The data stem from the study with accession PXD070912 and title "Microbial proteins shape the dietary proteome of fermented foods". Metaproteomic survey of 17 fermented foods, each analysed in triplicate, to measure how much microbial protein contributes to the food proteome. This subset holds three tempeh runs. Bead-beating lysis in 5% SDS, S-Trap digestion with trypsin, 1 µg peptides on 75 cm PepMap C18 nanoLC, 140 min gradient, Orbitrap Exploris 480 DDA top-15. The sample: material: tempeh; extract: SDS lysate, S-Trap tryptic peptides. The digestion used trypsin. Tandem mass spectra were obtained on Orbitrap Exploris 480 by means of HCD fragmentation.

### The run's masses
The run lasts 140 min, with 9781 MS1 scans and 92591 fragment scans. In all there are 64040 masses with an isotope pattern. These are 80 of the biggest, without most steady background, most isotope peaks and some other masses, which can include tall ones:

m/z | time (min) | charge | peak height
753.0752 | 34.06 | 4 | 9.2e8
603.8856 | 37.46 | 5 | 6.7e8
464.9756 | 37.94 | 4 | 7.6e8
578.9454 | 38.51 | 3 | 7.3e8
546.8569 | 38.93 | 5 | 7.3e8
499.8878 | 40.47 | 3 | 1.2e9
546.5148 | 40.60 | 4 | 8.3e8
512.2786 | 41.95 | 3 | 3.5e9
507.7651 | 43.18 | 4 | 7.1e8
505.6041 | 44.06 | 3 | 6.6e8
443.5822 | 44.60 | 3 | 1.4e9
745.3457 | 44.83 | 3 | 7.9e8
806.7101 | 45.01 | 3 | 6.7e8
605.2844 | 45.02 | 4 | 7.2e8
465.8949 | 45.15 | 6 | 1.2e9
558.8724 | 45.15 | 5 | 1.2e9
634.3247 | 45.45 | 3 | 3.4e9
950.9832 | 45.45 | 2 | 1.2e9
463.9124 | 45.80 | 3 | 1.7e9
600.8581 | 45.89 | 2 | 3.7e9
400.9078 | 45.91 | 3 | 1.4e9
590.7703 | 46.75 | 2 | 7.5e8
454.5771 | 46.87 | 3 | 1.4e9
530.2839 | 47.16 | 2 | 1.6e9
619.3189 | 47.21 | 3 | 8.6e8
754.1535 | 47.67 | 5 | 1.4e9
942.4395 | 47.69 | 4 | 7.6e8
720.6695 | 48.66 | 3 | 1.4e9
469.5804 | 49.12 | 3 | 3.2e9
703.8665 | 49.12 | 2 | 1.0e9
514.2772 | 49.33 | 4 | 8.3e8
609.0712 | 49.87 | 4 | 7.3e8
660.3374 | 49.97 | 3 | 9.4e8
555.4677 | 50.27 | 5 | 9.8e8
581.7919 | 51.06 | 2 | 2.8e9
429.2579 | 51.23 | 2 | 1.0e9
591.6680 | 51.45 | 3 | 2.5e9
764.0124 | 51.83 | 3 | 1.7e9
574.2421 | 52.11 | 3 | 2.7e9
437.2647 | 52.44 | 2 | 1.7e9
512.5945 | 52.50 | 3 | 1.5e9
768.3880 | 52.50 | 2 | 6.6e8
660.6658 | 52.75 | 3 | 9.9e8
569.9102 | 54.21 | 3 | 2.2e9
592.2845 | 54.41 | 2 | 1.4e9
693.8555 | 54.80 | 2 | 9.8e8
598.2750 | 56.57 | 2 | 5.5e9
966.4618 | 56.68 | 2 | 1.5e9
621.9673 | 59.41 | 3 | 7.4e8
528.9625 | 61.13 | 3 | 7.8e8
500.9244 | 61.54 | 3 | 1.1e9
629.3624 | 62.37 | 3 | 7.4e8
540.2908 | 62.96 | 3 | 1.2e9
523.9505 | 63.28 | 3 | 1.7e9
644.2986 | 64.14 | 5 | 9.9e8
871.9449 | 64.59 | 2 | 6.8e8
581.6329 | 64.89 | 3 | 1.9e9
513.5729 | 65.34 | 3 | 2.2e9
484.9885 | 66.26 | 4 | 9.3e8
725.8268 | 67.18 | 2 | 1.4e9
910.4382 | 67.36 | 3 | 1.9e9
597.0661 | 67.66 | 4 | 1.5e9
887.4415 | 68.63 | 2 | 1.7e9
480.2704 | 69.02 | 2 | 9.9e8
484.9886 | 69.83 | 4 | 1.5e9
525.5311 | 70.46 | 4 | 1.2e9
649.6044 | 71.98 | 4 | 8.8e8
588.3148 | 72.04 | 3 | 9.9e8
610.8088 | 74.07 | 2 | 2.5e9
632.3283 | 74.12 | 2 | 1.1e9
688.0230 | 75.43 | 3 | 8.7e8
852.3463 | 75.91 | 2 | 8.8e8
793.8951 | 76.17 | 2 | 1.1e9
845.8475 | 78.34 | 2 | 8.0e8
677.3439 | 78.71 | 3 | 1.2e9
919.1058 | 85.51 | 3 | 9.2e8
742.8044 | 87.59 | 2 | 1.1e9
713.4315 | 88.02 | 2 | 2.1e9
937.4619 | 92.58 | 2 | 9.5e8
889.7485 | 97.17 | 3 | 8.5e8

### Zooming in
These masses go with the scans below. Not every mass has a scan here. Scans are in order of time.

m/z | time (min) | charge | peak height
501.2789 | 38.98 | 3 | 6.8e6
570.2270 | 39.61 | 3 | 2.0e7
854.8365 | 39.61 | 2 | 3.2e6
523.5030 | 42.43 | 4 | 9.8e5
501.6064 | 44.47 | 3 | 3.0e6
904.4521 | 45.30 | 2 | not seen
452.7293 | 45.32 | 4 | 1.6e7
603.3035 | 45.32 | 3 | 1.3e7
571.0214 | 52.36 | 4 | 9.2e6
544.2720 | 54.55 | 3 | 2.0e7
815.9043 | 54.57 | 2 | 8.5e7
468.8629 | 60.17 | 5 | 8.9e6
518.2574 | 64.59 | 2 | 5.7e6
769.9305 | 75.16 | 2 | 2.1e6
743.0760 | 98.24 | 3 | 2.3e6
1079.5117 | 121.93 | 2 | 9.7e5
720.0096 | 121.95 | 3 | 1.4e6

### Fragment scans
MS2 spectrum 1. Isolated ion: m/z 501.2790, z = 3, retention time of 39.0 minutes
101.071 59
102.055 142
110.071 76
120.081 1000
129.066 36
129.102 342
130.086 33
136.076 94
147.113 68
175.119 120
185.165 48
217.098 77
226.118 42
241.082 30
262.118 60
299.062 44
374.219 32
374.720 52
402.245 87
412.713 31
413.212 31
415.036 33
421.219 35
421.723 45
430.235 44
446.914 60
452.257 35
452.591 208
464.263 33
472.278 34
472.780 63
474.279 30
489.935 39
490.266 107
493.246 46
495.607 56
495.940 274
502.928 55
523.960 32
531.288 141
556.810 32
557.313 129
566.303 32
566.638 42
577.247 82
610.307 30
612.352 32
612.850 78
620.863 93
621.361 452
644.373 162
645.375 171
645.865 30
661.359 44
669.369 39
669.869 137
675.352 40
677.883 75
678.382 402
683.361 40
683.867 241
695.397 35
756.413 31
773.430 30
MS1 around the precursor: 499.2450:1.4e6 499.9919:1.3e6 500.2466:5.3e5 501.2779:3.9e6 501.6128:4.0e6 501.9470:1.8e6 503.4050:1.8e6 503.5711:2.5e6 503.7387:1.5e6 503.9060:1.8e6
Rank 1: FNKRSPQLENLR (confidence 99%)
Peak assignments:
m/z 101.071: immonium Q
m/z 102.055: immonium E
m/z 120.081: immonium F
m/z 175.119: y1
m/z 262.118: b2
m/z 402.245: y3
m/z 421.219: b7-NH3 2+
m/z 452.257: y11 3+
m/z 495.607: prec-NH3 3+
m/z 531.288: y4
m/z 556.810: y9 2+
m/z 612.352: y10-NH3 2+
m/z 620.863: y10 2+
m/z 644.373: y5
m/z 669.369: y11-NH3 2+
m/z 677.883: y11 2+

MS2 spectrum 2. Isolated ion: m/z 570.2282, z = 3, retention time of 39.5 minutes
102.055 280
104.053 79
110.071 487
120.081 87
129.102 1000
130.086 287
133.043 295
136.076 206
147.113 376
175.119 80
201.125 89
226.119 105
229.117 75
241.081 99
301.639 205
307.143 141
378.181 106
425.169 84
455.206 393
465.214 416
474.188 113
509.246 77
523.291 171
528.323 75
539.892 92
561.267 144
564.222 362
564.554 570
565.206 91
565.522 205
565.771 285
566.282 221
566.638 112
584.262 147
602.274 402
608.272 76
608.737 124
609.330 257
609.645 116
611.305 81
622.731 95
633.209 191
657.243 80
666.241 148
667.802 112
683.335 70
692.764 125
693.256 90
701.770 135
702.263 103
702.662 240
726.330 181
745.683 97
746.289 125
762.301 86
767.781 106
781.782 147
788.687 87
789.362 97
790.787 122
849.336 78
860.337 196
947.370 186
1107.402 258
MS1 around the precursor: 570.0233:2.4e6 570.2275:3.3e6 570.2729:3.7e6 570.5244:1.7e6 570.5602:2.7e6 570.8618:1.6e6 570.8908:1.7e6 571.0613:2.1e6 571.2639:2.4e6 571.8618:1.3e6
Rank 1: C(pyrocam)SDMRLNSC(cam)HSAC(cam)K (confidence 65%)
Peak assignments:
m/z 104.053: immonium M
m/z 110.071: immonium H
m/z 129.102: y1-H2O
m/z 130.086: y1-NH3
m/z 133.043: immonium C(cam)
m/z 147.113: y1
m/z 301.639: y5 2+
m/z 307.143: y2
m/z 378.181: y3
m/z 425.169: y7 2+
m/z 455.206: y11 3+
m/z 465.214: y4
m/z 474.188: b8 2+
m/z 564.222: prec-H2O 3+
m/z 564.554: prec-NH3 3+
m/z 584.262: y5-H2O
m/z 602.274: y5
m/z 608.272: y10-NH3 2+
m/z 622.731: b10 2+
m/z 633.209: b5
m/z 657.243: b11-H2O 2+
m/z 666.241: b11 2+
m/z 692.764: b12-H2O 2+
m/z 693.256: b12-NH3 2+
m/z 701.770: b12 2+
m/z 746.289: b6
m/z 762.301: y6
m/z 781.782: b13 2+
m/z 849.336: y7
m/z 860.337: b7
m/z 947.370: b8
m/z 1107.402: b9

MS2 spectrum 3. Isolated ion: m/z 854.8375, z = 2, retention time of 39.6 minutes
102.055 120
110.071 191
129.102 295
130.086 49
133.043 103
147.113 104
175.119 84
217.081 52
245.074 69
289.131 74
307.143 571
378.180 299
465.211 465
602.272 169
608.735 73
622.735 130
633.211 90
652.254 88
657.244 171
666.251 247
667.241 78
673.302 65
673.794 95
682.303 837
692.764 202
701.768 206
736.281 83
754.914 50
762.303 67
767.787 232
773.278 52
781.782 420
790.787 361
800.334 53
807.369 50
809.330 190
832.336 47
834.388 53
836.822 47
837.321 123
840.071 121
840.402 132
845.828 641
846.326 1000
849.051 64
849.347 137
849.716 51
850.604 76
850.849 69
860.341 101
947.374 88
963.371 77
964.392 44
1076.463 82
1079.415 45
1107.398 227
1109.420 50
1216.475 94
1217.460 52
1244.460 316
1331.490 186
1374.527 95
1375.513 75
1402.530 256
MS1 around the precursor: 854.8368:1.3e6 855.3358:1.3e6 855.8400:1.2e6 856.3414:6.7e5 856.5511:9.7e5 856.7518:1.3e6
Rank 1: C(pyrocam)SDMRLNSC(cam)HSAC(cam)K (confidence 70%)
Peak assignments:
m/z 110.071: immonium H
m/z 129.102: y1-H2O
m/z 130.086: y1-NH3
m/z 133.043: immonium C(cam)
m/z 147.113: y1
m/z 289.131: y2-H2O
m/z 307.143: y2
m/z 378.180: y3
m/z 465.211: y4
m/z 602.272: y5
m/z 622.735: b10 2+
m/z 633.211: b5
m/z 657.244: b11-H2O 2+
m/z 666.251: b11 2+
m/z 673.302: y11-H2O 2+
m/z 673.794: y11-NH3 2+
m/z 682.303: y11 2+
m/z 692.764: b12-H2O 2+
m/z 701.768: b12 2+
m/z 762.303: y6
m/z 773.278: b13-NH3 2+
m/z 781.782: b13 2+
m/z 845.828: prec-H2O 2+
m/z 846.326: prec-NH3 2+
m/z 860.341: b7
m/z 947.374: b8
m/z 963.371: y8
m/z 1076.463: y9
m/z 1107.398: b9
m/z 1244.460: b10
m/z 1331.490: b11
m/z 1374.527: a12
m/z 1402.530: b12

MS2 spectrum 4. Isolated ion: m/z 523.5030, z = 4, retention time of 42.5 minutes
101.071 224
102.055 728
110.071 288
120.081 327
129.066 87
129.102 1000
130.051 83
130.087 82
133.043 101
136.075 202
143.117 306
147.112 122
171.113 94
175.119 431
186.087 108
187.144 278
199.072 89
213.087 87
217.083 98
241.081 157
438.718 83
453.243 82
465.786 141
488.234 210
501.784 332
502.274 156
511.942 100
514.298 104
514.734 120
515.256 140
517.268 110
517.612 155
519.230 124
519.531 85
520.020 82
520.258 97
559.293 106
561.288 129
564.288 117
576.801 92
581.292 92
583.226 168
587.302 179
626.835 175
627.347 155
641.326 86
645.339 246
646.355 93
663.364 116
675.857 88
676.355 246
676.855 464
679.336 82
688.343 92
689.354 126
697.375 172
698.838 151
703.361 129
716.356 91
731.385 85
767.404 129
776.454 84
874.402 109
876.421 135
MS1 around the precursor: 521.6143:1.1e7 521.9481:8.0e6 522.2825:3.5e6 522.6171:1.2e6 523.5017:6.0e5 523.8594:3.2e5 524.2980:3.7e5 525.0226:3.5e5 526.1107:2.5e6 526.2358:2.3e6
Rank 1: TTHIFGDC(cam)ILETHSNAFK (confidence 60%)
Peak assignments:
m/z 102.055: immonium E
m/z 110.071: immonium H
m/z 120.081: immonium F
m/z 129.102: y1-H2O
m/z 130.087: y1-NH3
m/z 133.043: immonium C(cam)
m/z 147.112: y1
m/z 438.718: y15 4+
m/z 453.243: b4
m/z 515.256: y9-NH3 2+
m/z 703.361: y6
m/z 876.421: y15 2+

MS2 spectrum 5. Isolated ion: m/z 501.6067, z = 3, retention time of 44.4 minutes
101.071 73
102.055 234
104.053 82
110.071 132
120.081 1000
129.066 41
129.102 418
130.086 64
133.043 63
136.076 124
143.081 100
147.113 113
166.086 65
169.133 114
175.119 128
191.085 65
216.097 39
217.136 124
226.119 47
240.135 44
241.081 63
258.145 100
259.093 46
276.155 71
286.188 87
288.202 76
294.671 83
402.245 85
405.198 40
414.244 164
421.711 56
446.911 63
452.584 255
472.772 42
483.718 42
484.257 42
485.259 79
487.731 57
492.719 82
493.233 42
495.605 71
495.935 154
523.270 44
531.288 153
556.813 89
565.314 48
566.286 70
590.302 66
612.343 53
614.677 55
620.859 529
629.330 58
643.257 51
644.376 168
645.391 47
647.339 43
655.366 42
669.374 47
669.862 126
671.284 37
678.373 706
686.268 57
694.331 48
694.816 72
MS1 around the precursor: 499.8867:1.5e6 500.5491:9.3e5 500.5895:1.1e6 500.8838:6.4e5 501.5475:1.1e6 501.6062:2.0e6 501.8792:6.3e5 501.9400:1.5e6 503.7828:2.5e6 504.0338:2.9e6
Compared with scan 1, the neutral mass is about 0.98 Da heavier. Shared peaks include that scan's y1, y3, y4, y5, y9 2+ and y10 2+. Shifted by that mass, divided by the ion's charge: scan 1's y11 2+ to 678.373, y11 3+ to 452.584.
Rank 1: FN(deam)KRSPQLENLR (confidence 99%)
Peak assignments:
m/z 101.071: immonium Q
m/z 102.055: immonium E
m/z 120.081: immonium F
m/z 175.119: y1
m/z 226.119: int PQ
m/z 288.202: y2
m/z 402.245: y3
m/z 414.244: y10 3+
m/z 421.711: b7-NH3 2+
m/z 452.584: y11 3+
m/z 495.605: prec-H2O 3+
m/z 495.935: prec-NH3 3+
m/z 531.288: y4
m/z 556.813: y9 2+
m/z 612.343: y10-NH3 2+
m/z 620.859: y10 2+
m/z 644.376: y5
m/z 669.374: y11-H2O 2+
m/z 669.862: y11-NH3 2+
m/z 678.373: y11 2+

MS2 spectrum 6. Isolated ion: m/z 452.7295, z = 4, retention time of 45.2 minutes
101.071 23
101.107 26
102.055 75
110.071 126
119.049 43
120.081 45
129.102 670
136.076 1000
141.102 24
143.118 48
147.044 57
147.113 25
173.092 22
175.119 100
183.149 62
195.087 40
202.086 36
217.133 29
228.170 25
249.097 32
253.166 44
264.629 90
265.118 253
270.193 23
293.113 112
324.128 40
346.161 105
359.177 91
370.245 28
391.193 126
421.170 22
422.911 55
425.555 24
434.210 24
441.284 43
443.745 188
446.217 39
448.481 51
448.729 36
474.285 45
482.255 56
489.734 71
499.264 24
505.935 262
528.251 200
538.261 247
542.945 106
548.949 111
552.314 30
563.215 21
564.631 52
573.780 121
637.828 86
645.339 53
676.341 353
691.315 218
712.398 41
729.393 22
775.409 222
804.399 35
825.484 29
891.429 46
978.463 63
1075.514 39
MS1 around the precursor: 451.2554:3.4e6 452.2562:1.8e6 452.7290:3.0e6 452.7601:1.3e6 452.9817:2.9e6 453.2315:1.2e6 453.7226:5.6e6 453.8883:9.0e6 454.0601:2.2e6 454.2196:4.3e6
Rank 1: YEAGIKAPSSIYHSER (confidence 99%)
Peak assignments:
m/z 101.107: immonium K
m/z 102.055: immonium E
m/z 110.071: immonium H
m/z 136.076: immonium Y
m/z 175.119: y1
m/z 264.629: y4 2+
m/z 265.118: a2
m/z 293.113: b2
m/z 346.161: y5 2+
m/z 359.177: y9 3+
m/z 370.245: int AGIK
m/z 391.193: y3
m/z 421.170: b4
m/z 425.555: y11 3+
m/z 446.217: y7 2+
m/z 482.255: y13 3+
m/z 489.734: y8 2+
m/z 505.935: y14 3+
m/z 528.251: y4
m/z 538.261: y9 2+
m/z 548.949: y15 3+
m/z 573.780: y10 2+
m/z 637.828: y11 2+
m/z 691.315: y5
m/z 804.399: y6
m/z 891.429: y7
m/z 978.463: y8
m/z 1075.514: y9

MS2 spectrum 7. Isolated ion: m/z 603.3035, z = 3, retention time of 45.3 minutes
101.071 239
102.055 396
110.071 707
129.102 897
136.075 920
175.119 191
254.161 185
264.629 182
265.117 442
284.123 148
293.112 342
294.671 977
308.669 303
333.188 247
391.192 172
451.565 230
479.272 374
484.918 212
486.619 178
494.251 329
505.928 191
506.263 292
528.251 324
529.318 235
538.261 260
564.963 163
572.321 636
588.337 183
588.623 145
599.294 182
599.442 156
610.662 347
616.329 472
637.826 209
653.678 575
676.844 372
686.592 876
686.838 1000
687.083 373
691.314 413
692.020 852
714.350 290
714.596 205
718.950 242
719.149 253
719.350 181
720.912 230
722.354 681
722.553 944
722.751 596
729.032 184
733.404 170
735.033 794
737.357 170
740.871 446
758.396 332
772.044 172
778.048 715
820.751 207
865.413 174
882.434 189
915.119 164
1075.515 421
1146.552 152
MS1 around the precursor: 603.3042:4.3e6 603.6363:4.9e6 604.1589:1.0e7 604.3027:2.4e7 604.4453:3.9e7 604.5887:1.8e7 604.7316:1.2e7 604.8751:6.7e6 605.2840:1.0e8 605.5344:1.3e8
Same neutral mass as scan 6, in a different charge state and at about the same time. Shared peaks include that scan's y1, y3, y4, y4 2+, y5, y9, y9 2+ and y11 2+.
Rank 1: YEAGIKAPSSIYHSER (confidence 99%)
Peak assignments:
m/z 102.055: immonium E
m/z 110.071: immonium H
m/z 136.075: immonium Y
m/z 175.119: y1
m/z 264.629: y4 2+
m/z 265.117: a2
m/z 293.112: b2
m/z 391.192: y3
m/z 528.251: y4
m/z 538.261: y9 2+
m/z 637.826: y11 2+
m/z 691.314: y5
m/z 758.396: y14 2+
m/z 1075.515: y9
m/z 1146.552: y10

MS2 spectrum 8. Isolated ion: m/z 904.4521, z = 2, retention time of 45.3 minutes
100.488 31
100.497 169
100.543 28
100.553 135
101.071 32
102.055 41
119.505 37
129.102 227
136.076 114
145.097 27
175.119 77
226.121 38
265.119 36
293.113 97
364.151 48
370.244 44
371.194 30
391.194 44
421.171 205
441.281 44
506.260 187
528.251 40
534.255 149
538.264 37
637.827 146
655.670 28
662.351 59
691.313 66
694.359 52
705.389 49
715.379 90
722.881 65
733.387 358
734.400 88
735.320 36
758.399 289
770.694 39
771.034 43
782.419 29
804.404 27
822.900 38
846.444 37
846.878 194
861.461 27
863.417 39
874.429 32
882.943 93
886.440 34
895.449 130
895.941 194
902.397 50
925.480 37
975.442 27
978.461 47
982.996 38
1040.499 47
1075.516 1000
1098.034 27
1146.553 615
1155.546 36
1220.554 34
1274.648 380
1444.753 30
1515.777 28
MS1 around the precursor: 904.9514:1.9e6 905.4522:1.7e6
Same neutral mass as scan 6, at another charge and at about the same time. Recurring here: scan 6's y3, y4, y5, y6, y8, y9, y9 2+ and y11 2+.
Rank 1: YEAGIKAPSSIYHSER (confidence 99%)
Peak assignments:
m/z 102.055: immonium E
m/z 136.076: immonium Y
m/z 175.119: y1
m/z 265.119: a2
m/z 293.113: b2
m/z 364.151: b3
m/z 370.244: int AGIK
m/z 371.194: int EAGI
m/z 391.194: y3
m/z 421.171: b4
m/z 506.260: a5
m/z 528.251: y4
m/z 534.255: b5
m/z 538.264: y9 2+
m/z 637.827: y11 2+
m/z 662.351: b6
m/z 691.313: y5
m/z 705.389: a7
m/z 715.379: b7-H2O
m/z 722.881: y13 2+
m/z 733.387: b7
m/z 758.399: y14 2+
m/z 804.404: y6
m/z 895.449: prec-H2O 2+
m/z 895.941: prec-NH3 2+
m/z 978.461: y8
m/z 1075.516: y9
m/z 1146.553: y10
m/z 1274.648: y11
m/z 1444.753: y13
m/z 1515.777: y14

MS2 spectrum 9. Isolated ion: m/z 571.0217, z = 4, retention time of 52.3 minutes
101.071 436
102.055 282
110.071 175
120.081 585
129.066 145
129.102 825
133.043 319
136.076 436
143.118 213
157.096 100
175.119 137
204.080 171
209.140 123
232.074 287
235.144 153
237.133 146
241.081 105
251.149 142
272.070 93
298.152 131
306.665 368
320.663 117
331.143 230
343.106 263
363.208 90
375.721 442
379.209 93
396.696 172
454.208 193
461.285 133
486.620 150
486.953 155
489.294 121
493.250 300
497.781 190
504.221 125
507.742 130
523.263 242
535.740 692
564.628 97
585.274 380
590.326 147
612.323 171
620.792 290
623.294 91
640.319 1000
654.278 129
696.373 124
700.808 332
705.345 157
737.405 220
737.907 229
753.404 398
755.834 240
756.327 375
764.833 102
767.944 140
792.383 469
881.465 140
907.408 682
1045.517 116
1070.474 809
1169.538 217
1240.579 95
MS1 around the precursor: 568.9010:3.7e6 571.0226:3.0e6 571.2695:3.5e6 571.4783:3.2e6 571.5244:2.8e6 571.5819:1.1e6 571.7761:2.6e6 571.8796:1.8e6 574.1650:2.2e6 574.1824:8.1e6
Rank 1: LHQNFIQC(cam)AVYDSDESKAR (confidence 99%)
Peak assignments:
m/z 101.071: immonium Q
m/z 102.055: immonium E
m/z 110.071: immonium H
m/z 120.081: immonium F
m/z 133.043: immonium C(cam)
m/z 136.076: immonium Y
m/z 175.119: y1
m/z 204.080: int C(cam)A-CO
m/z 232.074: int C(cam)A
m/z 251.149: b2
m/z 320.663: b5 2+
m/z 331.143: int C(cam)AV
m/z 379.209: b3
m/z 396.696: y7 2+
m/z 454.208: y8 2+
m/z 461.285: y4
m/z 493.250: b4
m/z 535.740: y9 2+
m/z 585.274: y10 2+
m/z 590.326: y5
m/z 612.323: a5
m/z 620.792: y11 2+
m/z 623.294: b5-NH3
m/z 640.319: b5
m/z 700.808: y12 2+
m/z 705.345: y6
m/z 753.404: b6
m/z 755.834: y13-H2O 2+
m/z 756.327: y13-NH3 2+
m/z 764.833: y13 2+
m/z 792.383: y7
m/z 881.465: b7
m/z 907.408: y8
m/z 1070.474: y9
m/z 1169.538: y10
m/z 1240.579: y11

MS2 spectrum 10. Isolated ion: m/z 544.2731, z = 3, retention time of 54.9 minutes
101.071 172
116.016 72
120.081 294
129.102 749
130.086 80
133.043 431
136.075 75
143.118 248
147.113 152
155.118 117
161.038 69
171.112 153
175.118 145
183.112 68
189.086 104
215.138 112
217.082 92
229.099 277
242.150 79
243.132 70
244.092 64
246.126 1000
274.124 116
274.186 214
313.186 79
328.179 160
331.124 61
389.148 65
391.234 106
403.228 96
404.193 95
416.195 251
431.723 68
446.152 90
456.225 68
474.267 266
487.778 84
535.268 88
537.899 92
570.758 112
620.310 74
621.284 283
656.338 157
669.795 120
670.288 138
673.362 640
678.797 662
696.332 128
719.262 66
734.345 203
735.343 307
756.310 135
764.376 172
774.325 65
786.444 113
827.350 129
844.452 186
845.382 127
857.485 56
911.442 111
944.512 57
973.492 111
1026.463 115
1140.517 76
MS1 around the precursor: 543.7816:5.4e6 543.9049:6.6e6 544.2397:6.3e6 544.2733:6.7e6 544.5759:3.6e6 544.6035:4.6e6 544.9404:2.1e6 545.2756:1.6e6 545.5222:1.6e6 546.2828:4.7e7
Rank 1: AVDQSDASAIQAAEVR (confidence 99%)
Peak assignments:
m/z 101.071: immonium Q
m/z 143.118: a2
m/z 171.112: b2
m/z 175.118: y1
m/z 274.186: y2
m/z 313.186: int AIQ
m/z 328.179: y6-H2O 2+
m/z 331.124: int DQS
m/z 403.228: y3
m/z 446.152: int DQSD
m/z 474.267: y4
m/z 656.338: y6-NH3
m/z 673.362: y6
m/z 756.310: b8-H2O
m/z 774.325: b8
m/z 786.444: y7
m/z 827.350: b9-H2O
m/z 857.485: y8
m/z 944.512: y9
m/z 1140.517: b12-NH3

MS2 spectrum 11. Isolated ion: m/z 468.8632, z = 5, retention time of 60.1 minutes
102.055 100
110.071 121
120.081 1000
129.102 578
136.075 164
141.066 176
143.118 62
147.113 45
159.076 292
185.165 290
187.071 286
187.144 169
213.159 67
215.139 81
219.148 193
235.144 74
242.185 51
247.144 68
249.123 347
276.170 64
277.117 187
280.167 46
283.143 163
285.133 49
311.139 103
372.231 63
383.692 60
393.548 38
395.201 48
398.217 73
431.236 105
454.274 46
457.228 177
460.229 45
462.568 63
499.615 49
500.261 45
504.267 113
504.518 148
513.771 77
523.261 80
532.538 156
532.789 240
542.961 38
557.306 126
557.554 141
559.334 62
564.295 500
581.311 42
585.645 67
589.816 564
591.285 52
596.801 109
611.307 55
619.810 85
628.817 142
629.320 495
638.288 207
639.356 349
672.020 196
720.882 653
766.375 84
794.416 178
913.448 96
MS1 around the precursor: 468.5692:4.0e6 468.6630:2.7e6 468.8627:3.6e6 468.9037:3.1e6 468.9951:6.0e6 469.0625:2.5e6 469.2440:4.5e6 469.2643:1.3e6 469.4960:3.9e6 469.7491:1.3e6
Rank 1: LVIKMEESRPGAVADALKAANR selected as M+1 (confidence 40%)
Peak assignments:
m/z 102.055: immonium E
m/z 185.165: a2
m/z 213.159: b2
m/z 280.167: y5 2+
m/z 372.231: y7 2+
m/z 431.236: y4
m/z 499.615: y15 3+
m/z 559.334: y5
m/z 585.645: y17 3+
m/z 629.320: y18 3+
m/z 672.020: y19 3+

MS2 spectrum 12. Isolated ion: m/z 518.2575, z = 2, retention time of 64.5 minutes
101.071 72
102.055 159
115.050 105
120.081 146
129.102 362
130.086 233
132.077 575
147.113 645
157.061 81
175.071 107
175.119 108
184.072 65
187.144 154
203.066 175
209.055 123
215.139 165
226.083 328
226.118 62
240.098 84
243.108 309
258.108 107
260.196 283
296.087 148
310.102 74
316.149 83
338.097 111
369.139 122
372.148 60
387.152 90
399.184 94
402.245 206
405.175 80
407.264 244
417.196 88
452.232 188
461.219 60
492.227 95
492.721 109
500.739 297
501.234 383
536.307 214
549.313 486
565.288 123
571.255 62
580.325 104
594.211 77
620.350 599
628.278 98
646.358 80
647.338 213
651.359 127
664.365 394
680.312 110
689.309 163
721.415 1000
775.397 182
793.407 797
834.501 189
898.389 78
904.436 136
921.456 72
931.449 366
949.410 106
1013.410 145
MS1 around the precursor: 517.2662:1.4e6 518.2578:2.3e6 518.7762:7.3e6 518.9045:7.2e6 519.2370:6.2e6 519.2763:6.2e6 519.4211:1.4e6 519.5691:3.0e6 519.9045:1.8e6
Rank 1: NQEQEFLK (confidence 99%)
Peak assignments:
m/z 101.071: immonium Q
m/z 102.055: immonium E
m/z 120.081: immonium F
m/z 129.102: y1-H2O
m/z 130.086: y1-NH3
m/z 147.113: y1
m/z 226.083: b2-NH3
m/z 243.108: b2
m/z 260.196: y2
m/z 369.139: int EQE-H2O
m/z 372.148: b3
m/z 387.152: int EQE
m/z 405.175: int QEF
m/z 407.264: y3
m/z 452.232: y7-H2O 2+
m/z 536.307: y4
m/z 646.358: y5-H2O
m/z 647.338: y5-NH3
m/z 664.365: y5
m/z 775.397: y6-H2O
m/z 793.407: y6
m/z 904.436: y7-NH3
m/z 921.456: y7

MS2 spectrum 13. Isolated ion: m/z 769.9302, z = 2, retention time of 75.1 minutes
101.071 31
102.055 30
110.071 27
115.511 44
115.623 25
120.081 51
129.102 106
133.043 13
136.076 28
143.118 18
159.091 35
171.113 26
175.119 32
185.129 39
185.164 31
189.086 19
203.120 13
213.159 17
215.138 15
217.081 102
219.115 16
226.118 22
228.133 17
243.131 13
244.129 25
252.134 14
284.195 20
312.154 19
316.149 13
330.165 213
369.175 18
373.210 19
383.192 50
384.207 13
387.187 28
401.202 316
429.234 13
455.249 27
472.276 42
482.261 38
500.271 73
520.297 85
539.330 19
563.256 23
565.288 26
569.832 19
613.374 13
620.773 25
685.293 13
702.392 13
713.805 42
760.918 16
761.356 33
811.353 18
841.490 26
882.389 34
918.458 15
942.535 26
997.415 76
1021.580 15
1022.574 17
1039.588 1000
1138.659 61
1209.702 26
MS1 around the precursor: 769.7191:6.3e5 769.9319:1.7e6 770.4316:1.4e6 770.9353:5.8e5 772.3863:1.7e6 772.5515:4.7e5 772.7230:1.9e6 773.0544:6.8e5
Rank 1: SELAVPTAPQVSLAR (confidence 99%)
Peak assignments:
m/z 101.071: immonium Q
m/z 102.055: immonium E
m/z 143.118: int AV-CO
m/z 171.113: int AV
m/z 175.119: y1
m/z 185.129: int LA
m/z 189.086: a2
m/z 217.081: b2
m/z 226.118: int PQ
m/z 228.133: int QV
m/z 284.195: int LAV
m/z 312.154: b3-H2O
m/z 330.165: b3
m/z 373.210: a4
m/z 383.192: b4-H2O
m/z 401.202: b4
m/z 472.276: a5
m/z 482.261: b5-H2O
m/z 500.271: b5
m/z 520.297: y10 2+
m/z 569.832: y11 2+
m/z 760.918: prec-H2O 2+
m/z 841.490: y8
m/z 942.535: y9
m/z 1021.580: y10-H2O
m/z 1039.588: y10
m/z 1138.659: y11
m/z 1209.702: y12

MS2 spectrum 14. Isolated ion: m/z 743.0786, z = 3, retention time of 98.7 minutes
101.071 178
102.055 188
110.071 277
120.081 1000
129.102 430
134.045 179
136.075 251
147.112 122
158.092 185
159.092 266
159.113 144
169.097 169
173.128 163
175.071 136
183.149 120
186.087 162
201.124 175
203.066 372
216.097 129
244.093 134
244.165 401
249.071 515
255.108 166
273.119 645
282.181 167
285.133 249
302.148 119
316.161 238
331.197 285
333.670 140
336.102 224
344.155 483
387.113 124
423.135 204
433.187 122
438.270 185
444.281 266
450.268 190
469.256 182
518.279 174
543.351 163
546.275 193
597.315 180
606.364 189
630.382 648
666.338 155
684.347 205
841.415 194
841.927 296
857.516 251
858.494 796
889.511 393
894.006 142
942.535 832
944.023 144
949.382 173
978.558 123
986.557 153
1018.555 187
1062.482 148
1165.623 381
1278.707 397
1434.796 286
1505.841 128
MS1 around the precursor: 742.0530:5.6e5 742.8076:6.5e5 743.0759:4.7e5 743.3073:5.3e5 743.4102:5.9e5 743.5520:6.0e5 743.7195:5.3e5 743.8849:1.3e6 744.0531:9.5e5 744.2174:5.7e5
Rank 1: ASNAPAPLAGVIFEPFQELKK (confidence 99%)
Peak assignments:
m/z 101.071: immonium Q
m/z 102.055: immonium E
m/z 120.081: immonium F
m/z 129.102: y1-H2O
m/z 147.112: y1
m/z 255.108: b3-H2O
m/z 273.119: b3
m/z 282.181: int APL
m/z 316.161: a4
m/z 344.155: b4
m/z 438.270: int PLAGV
m/z 450.268: int PAPLA
m/z 858.494: y15 2+
m/z 889.511: y7
m/z 894.006: y16 2+
m/z 942.535: y17 2+
m/z 1018.555: y8
m/z 1165.623: y9
m/z 1278.707: y10
m/z 1434.796: y12
m/z 1505.841: y13

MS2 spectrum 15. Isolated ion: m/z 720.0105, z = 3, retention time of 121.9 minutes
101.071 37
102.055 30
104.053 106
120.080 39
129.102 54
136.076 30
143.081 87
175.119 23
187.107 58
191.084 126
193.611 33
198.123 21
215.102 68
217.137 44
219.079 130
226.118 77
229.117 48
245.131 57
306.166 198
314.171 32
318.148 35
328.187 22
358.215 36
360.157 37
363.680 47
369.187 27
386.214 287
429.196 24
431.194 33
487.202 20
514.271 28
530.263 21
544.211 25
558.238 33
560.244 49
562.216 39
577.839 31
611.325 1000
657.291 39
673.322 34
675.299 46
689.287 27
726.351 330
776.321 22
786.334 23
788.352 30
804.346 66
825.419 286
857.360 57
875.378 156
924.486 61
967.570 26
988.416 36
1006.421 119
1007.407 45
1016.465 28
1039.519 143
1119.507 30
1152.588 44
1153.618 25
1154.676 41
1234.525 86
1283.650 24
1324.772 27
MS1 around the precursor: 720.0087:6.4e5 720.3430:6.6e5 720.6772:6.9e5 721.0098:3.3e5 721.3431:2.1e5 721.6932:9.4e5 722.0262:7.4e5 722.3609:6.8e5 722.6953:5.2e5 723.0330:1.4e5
Rank 1: SMVDELEAMLDVVDPQPGGR (confidence 99%)
Peak assignments:
m/z 101.071: immonium Q
m/z 102.055: immonium E
m/z 104.053: immonium M
m/z 175.119: y1
m/z 187.107: int VD-CO
m/z 191.084: a2
m/z 193.611: y4 2+
m/z 198.123: int PQ-CO
m/z 215.102: int VD
m/z 217.137: int ML-CO
m/z 219.079: b2
m/z 226.118: int PQ
m/z 229.117: int LD
m/z 245.131: int ML
m/z 306.166: y6 2+
m/z 314.171: int LEA
m/z 318.148: b3
m/z 328.187: int LDV
m/z 360.157: int MLD
m/z 363.680: y7 2+
m/z 369.187: y4-NH3
m/z 386.214: y4
m/z 429.196: int DVVD
m/z 431.194: int AMLD
m/z 487.202: int DELE
m/z 514.271: y5
m/z 544.211: b5-H2O
m/z 562.216: b5
m/z 611.325: y6
m/z 657.291: b6-H2O
m/z 675.299: b6
m/z 726.351: y7
m/z 786.334: b7-H2O
m/z 804.346: b7
m/z 825.419: y8
m/z 857.360: b8-H2O
m/z 875.378: b8
m/z 924.486: y9
m/z 988.416: b9-H2O
m/z 1006.421: b9
m/z 1039.519: y10
m/z 1119.507: b10
m/z 1152.588: y11
m/z 1234.525: b11
m/z 1283.650: y12

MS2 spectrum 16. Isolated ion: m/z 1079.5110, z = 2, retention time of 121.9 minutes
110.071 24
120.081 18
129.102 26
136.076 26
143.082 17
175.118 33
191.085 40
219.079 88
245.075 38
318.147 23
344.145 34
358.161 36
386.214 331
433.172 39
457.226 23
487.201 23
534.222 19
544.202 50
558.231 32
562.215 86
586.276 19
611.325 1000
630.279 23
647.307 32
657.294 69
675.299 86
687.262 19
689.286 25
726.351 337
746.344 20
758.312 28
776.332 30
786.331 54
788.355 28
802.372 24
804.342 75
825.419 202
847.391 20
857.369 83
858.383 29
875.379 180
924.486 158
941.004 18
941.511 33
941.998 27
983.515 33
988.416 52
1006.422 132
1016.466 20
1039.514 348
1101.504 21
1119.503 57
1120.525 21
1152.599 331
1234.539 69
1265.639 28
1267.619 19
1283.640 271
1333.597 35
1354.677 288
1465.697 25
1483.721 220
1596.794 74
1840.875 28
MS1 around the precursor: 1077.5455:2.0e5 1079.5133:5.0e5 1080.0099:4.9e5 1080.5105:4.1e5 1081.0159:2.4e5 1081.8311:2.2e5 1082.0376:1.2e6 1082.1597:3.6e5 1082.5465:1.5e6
Same neutral mass as scan 15, at another charge and at about the same time. Shared peaks include that scan's y4, y6, y7, y8, y9, y10, y11 and y12.
Rank 1: SMVDELEAMLDVVDPQPGGR (confidence 99%)
Peak assignments:
m/z 175.118: y1
m/z 191.085: a2
m/z 219.079: b2
m/z 245.075: int DE
m/z 318.147: b3
m/z 344.145: int VDE
m/z 358.161: int DEL
m/z 386.214: y4
m/z 433.172: b4
m/z 457.226: int VDEL
m/z 487.201: int DELE
m/z 534.222: a5
m/z 544.202: b5-H2O
m/z 562.215: b5
m/z 611.325: y6
m/z 647.307: a6
m/z 657.294: b6-H2O
m/z 675.299: b6
m/z 726.351: y7
m/z 786.331: b7-H2O
m/z 804.342: b7
m/z 825.419: y8
m/z 857.369: b8-H2O
m/z 875.379: b8
m/z 924.486: y9
m/z 988.416: b9-H2O
m/z 1006.422: b9
m/z 1039.514: y10
m/z 1101.504: b10-H2O
m/z 1119.503: b10
m/z 1152.599: y11
m/z 1234.539: b11
m/z 1265.639: y12-H2O
m/z 1283.640: y12
m/z 1333.597: b12
m/z 1354.677: y13
m/z 1465.697: y14-H2O
m/z 1483.721: y14
m/z 1596.794: y15
m/z 1840.875: y17

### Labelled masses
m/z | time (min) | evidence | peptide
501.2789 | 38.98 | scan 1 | FNKRSPQLENLR
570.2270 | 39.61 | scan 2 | C(pyrocam)SDMRLNSC(cam)HSAC(cam)K (uncertain)
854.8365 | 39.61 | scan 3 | C(pyrocam)SDMRLNSC(cam)HSAC(cam)K (uncertain)
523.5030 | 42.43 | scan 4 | TTHIFGDC(cam)ILETHSNAFK (uncertain)
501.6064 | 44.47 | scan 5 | FN(deam)KRSPQLENLR
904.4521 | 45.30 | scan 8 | YEAGIKAPSSIYHSER
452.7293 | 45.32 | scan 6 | YEAGIKAPSSIYHSER
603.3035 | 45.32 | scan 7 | YEAGIKAPSSIYHSER
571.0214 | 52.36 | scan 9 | LHQNFIQC(cam)AVYDSDESKAR
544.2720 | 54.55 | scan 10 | AVDQSDASAIQAAEVR
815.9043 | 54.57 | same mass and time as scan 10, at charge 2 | AVDQSDASAIQAAEVR
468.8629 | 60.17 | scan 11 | LVIKMEESRPGAVADALKAANR selected as M+1 (only a guess)
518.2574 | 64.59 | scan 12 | NQEQEFLK
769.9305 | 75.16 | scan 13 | SELAVPTAPQVSLAR
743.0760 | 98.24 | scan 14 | ASNAPAPLAGVIFEPFQELKK
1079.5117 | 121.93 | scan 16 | SMVDELEAMLDVVDPQPGGR
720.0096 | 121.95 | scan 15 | SMVDELEAMLDVVDPQPGGR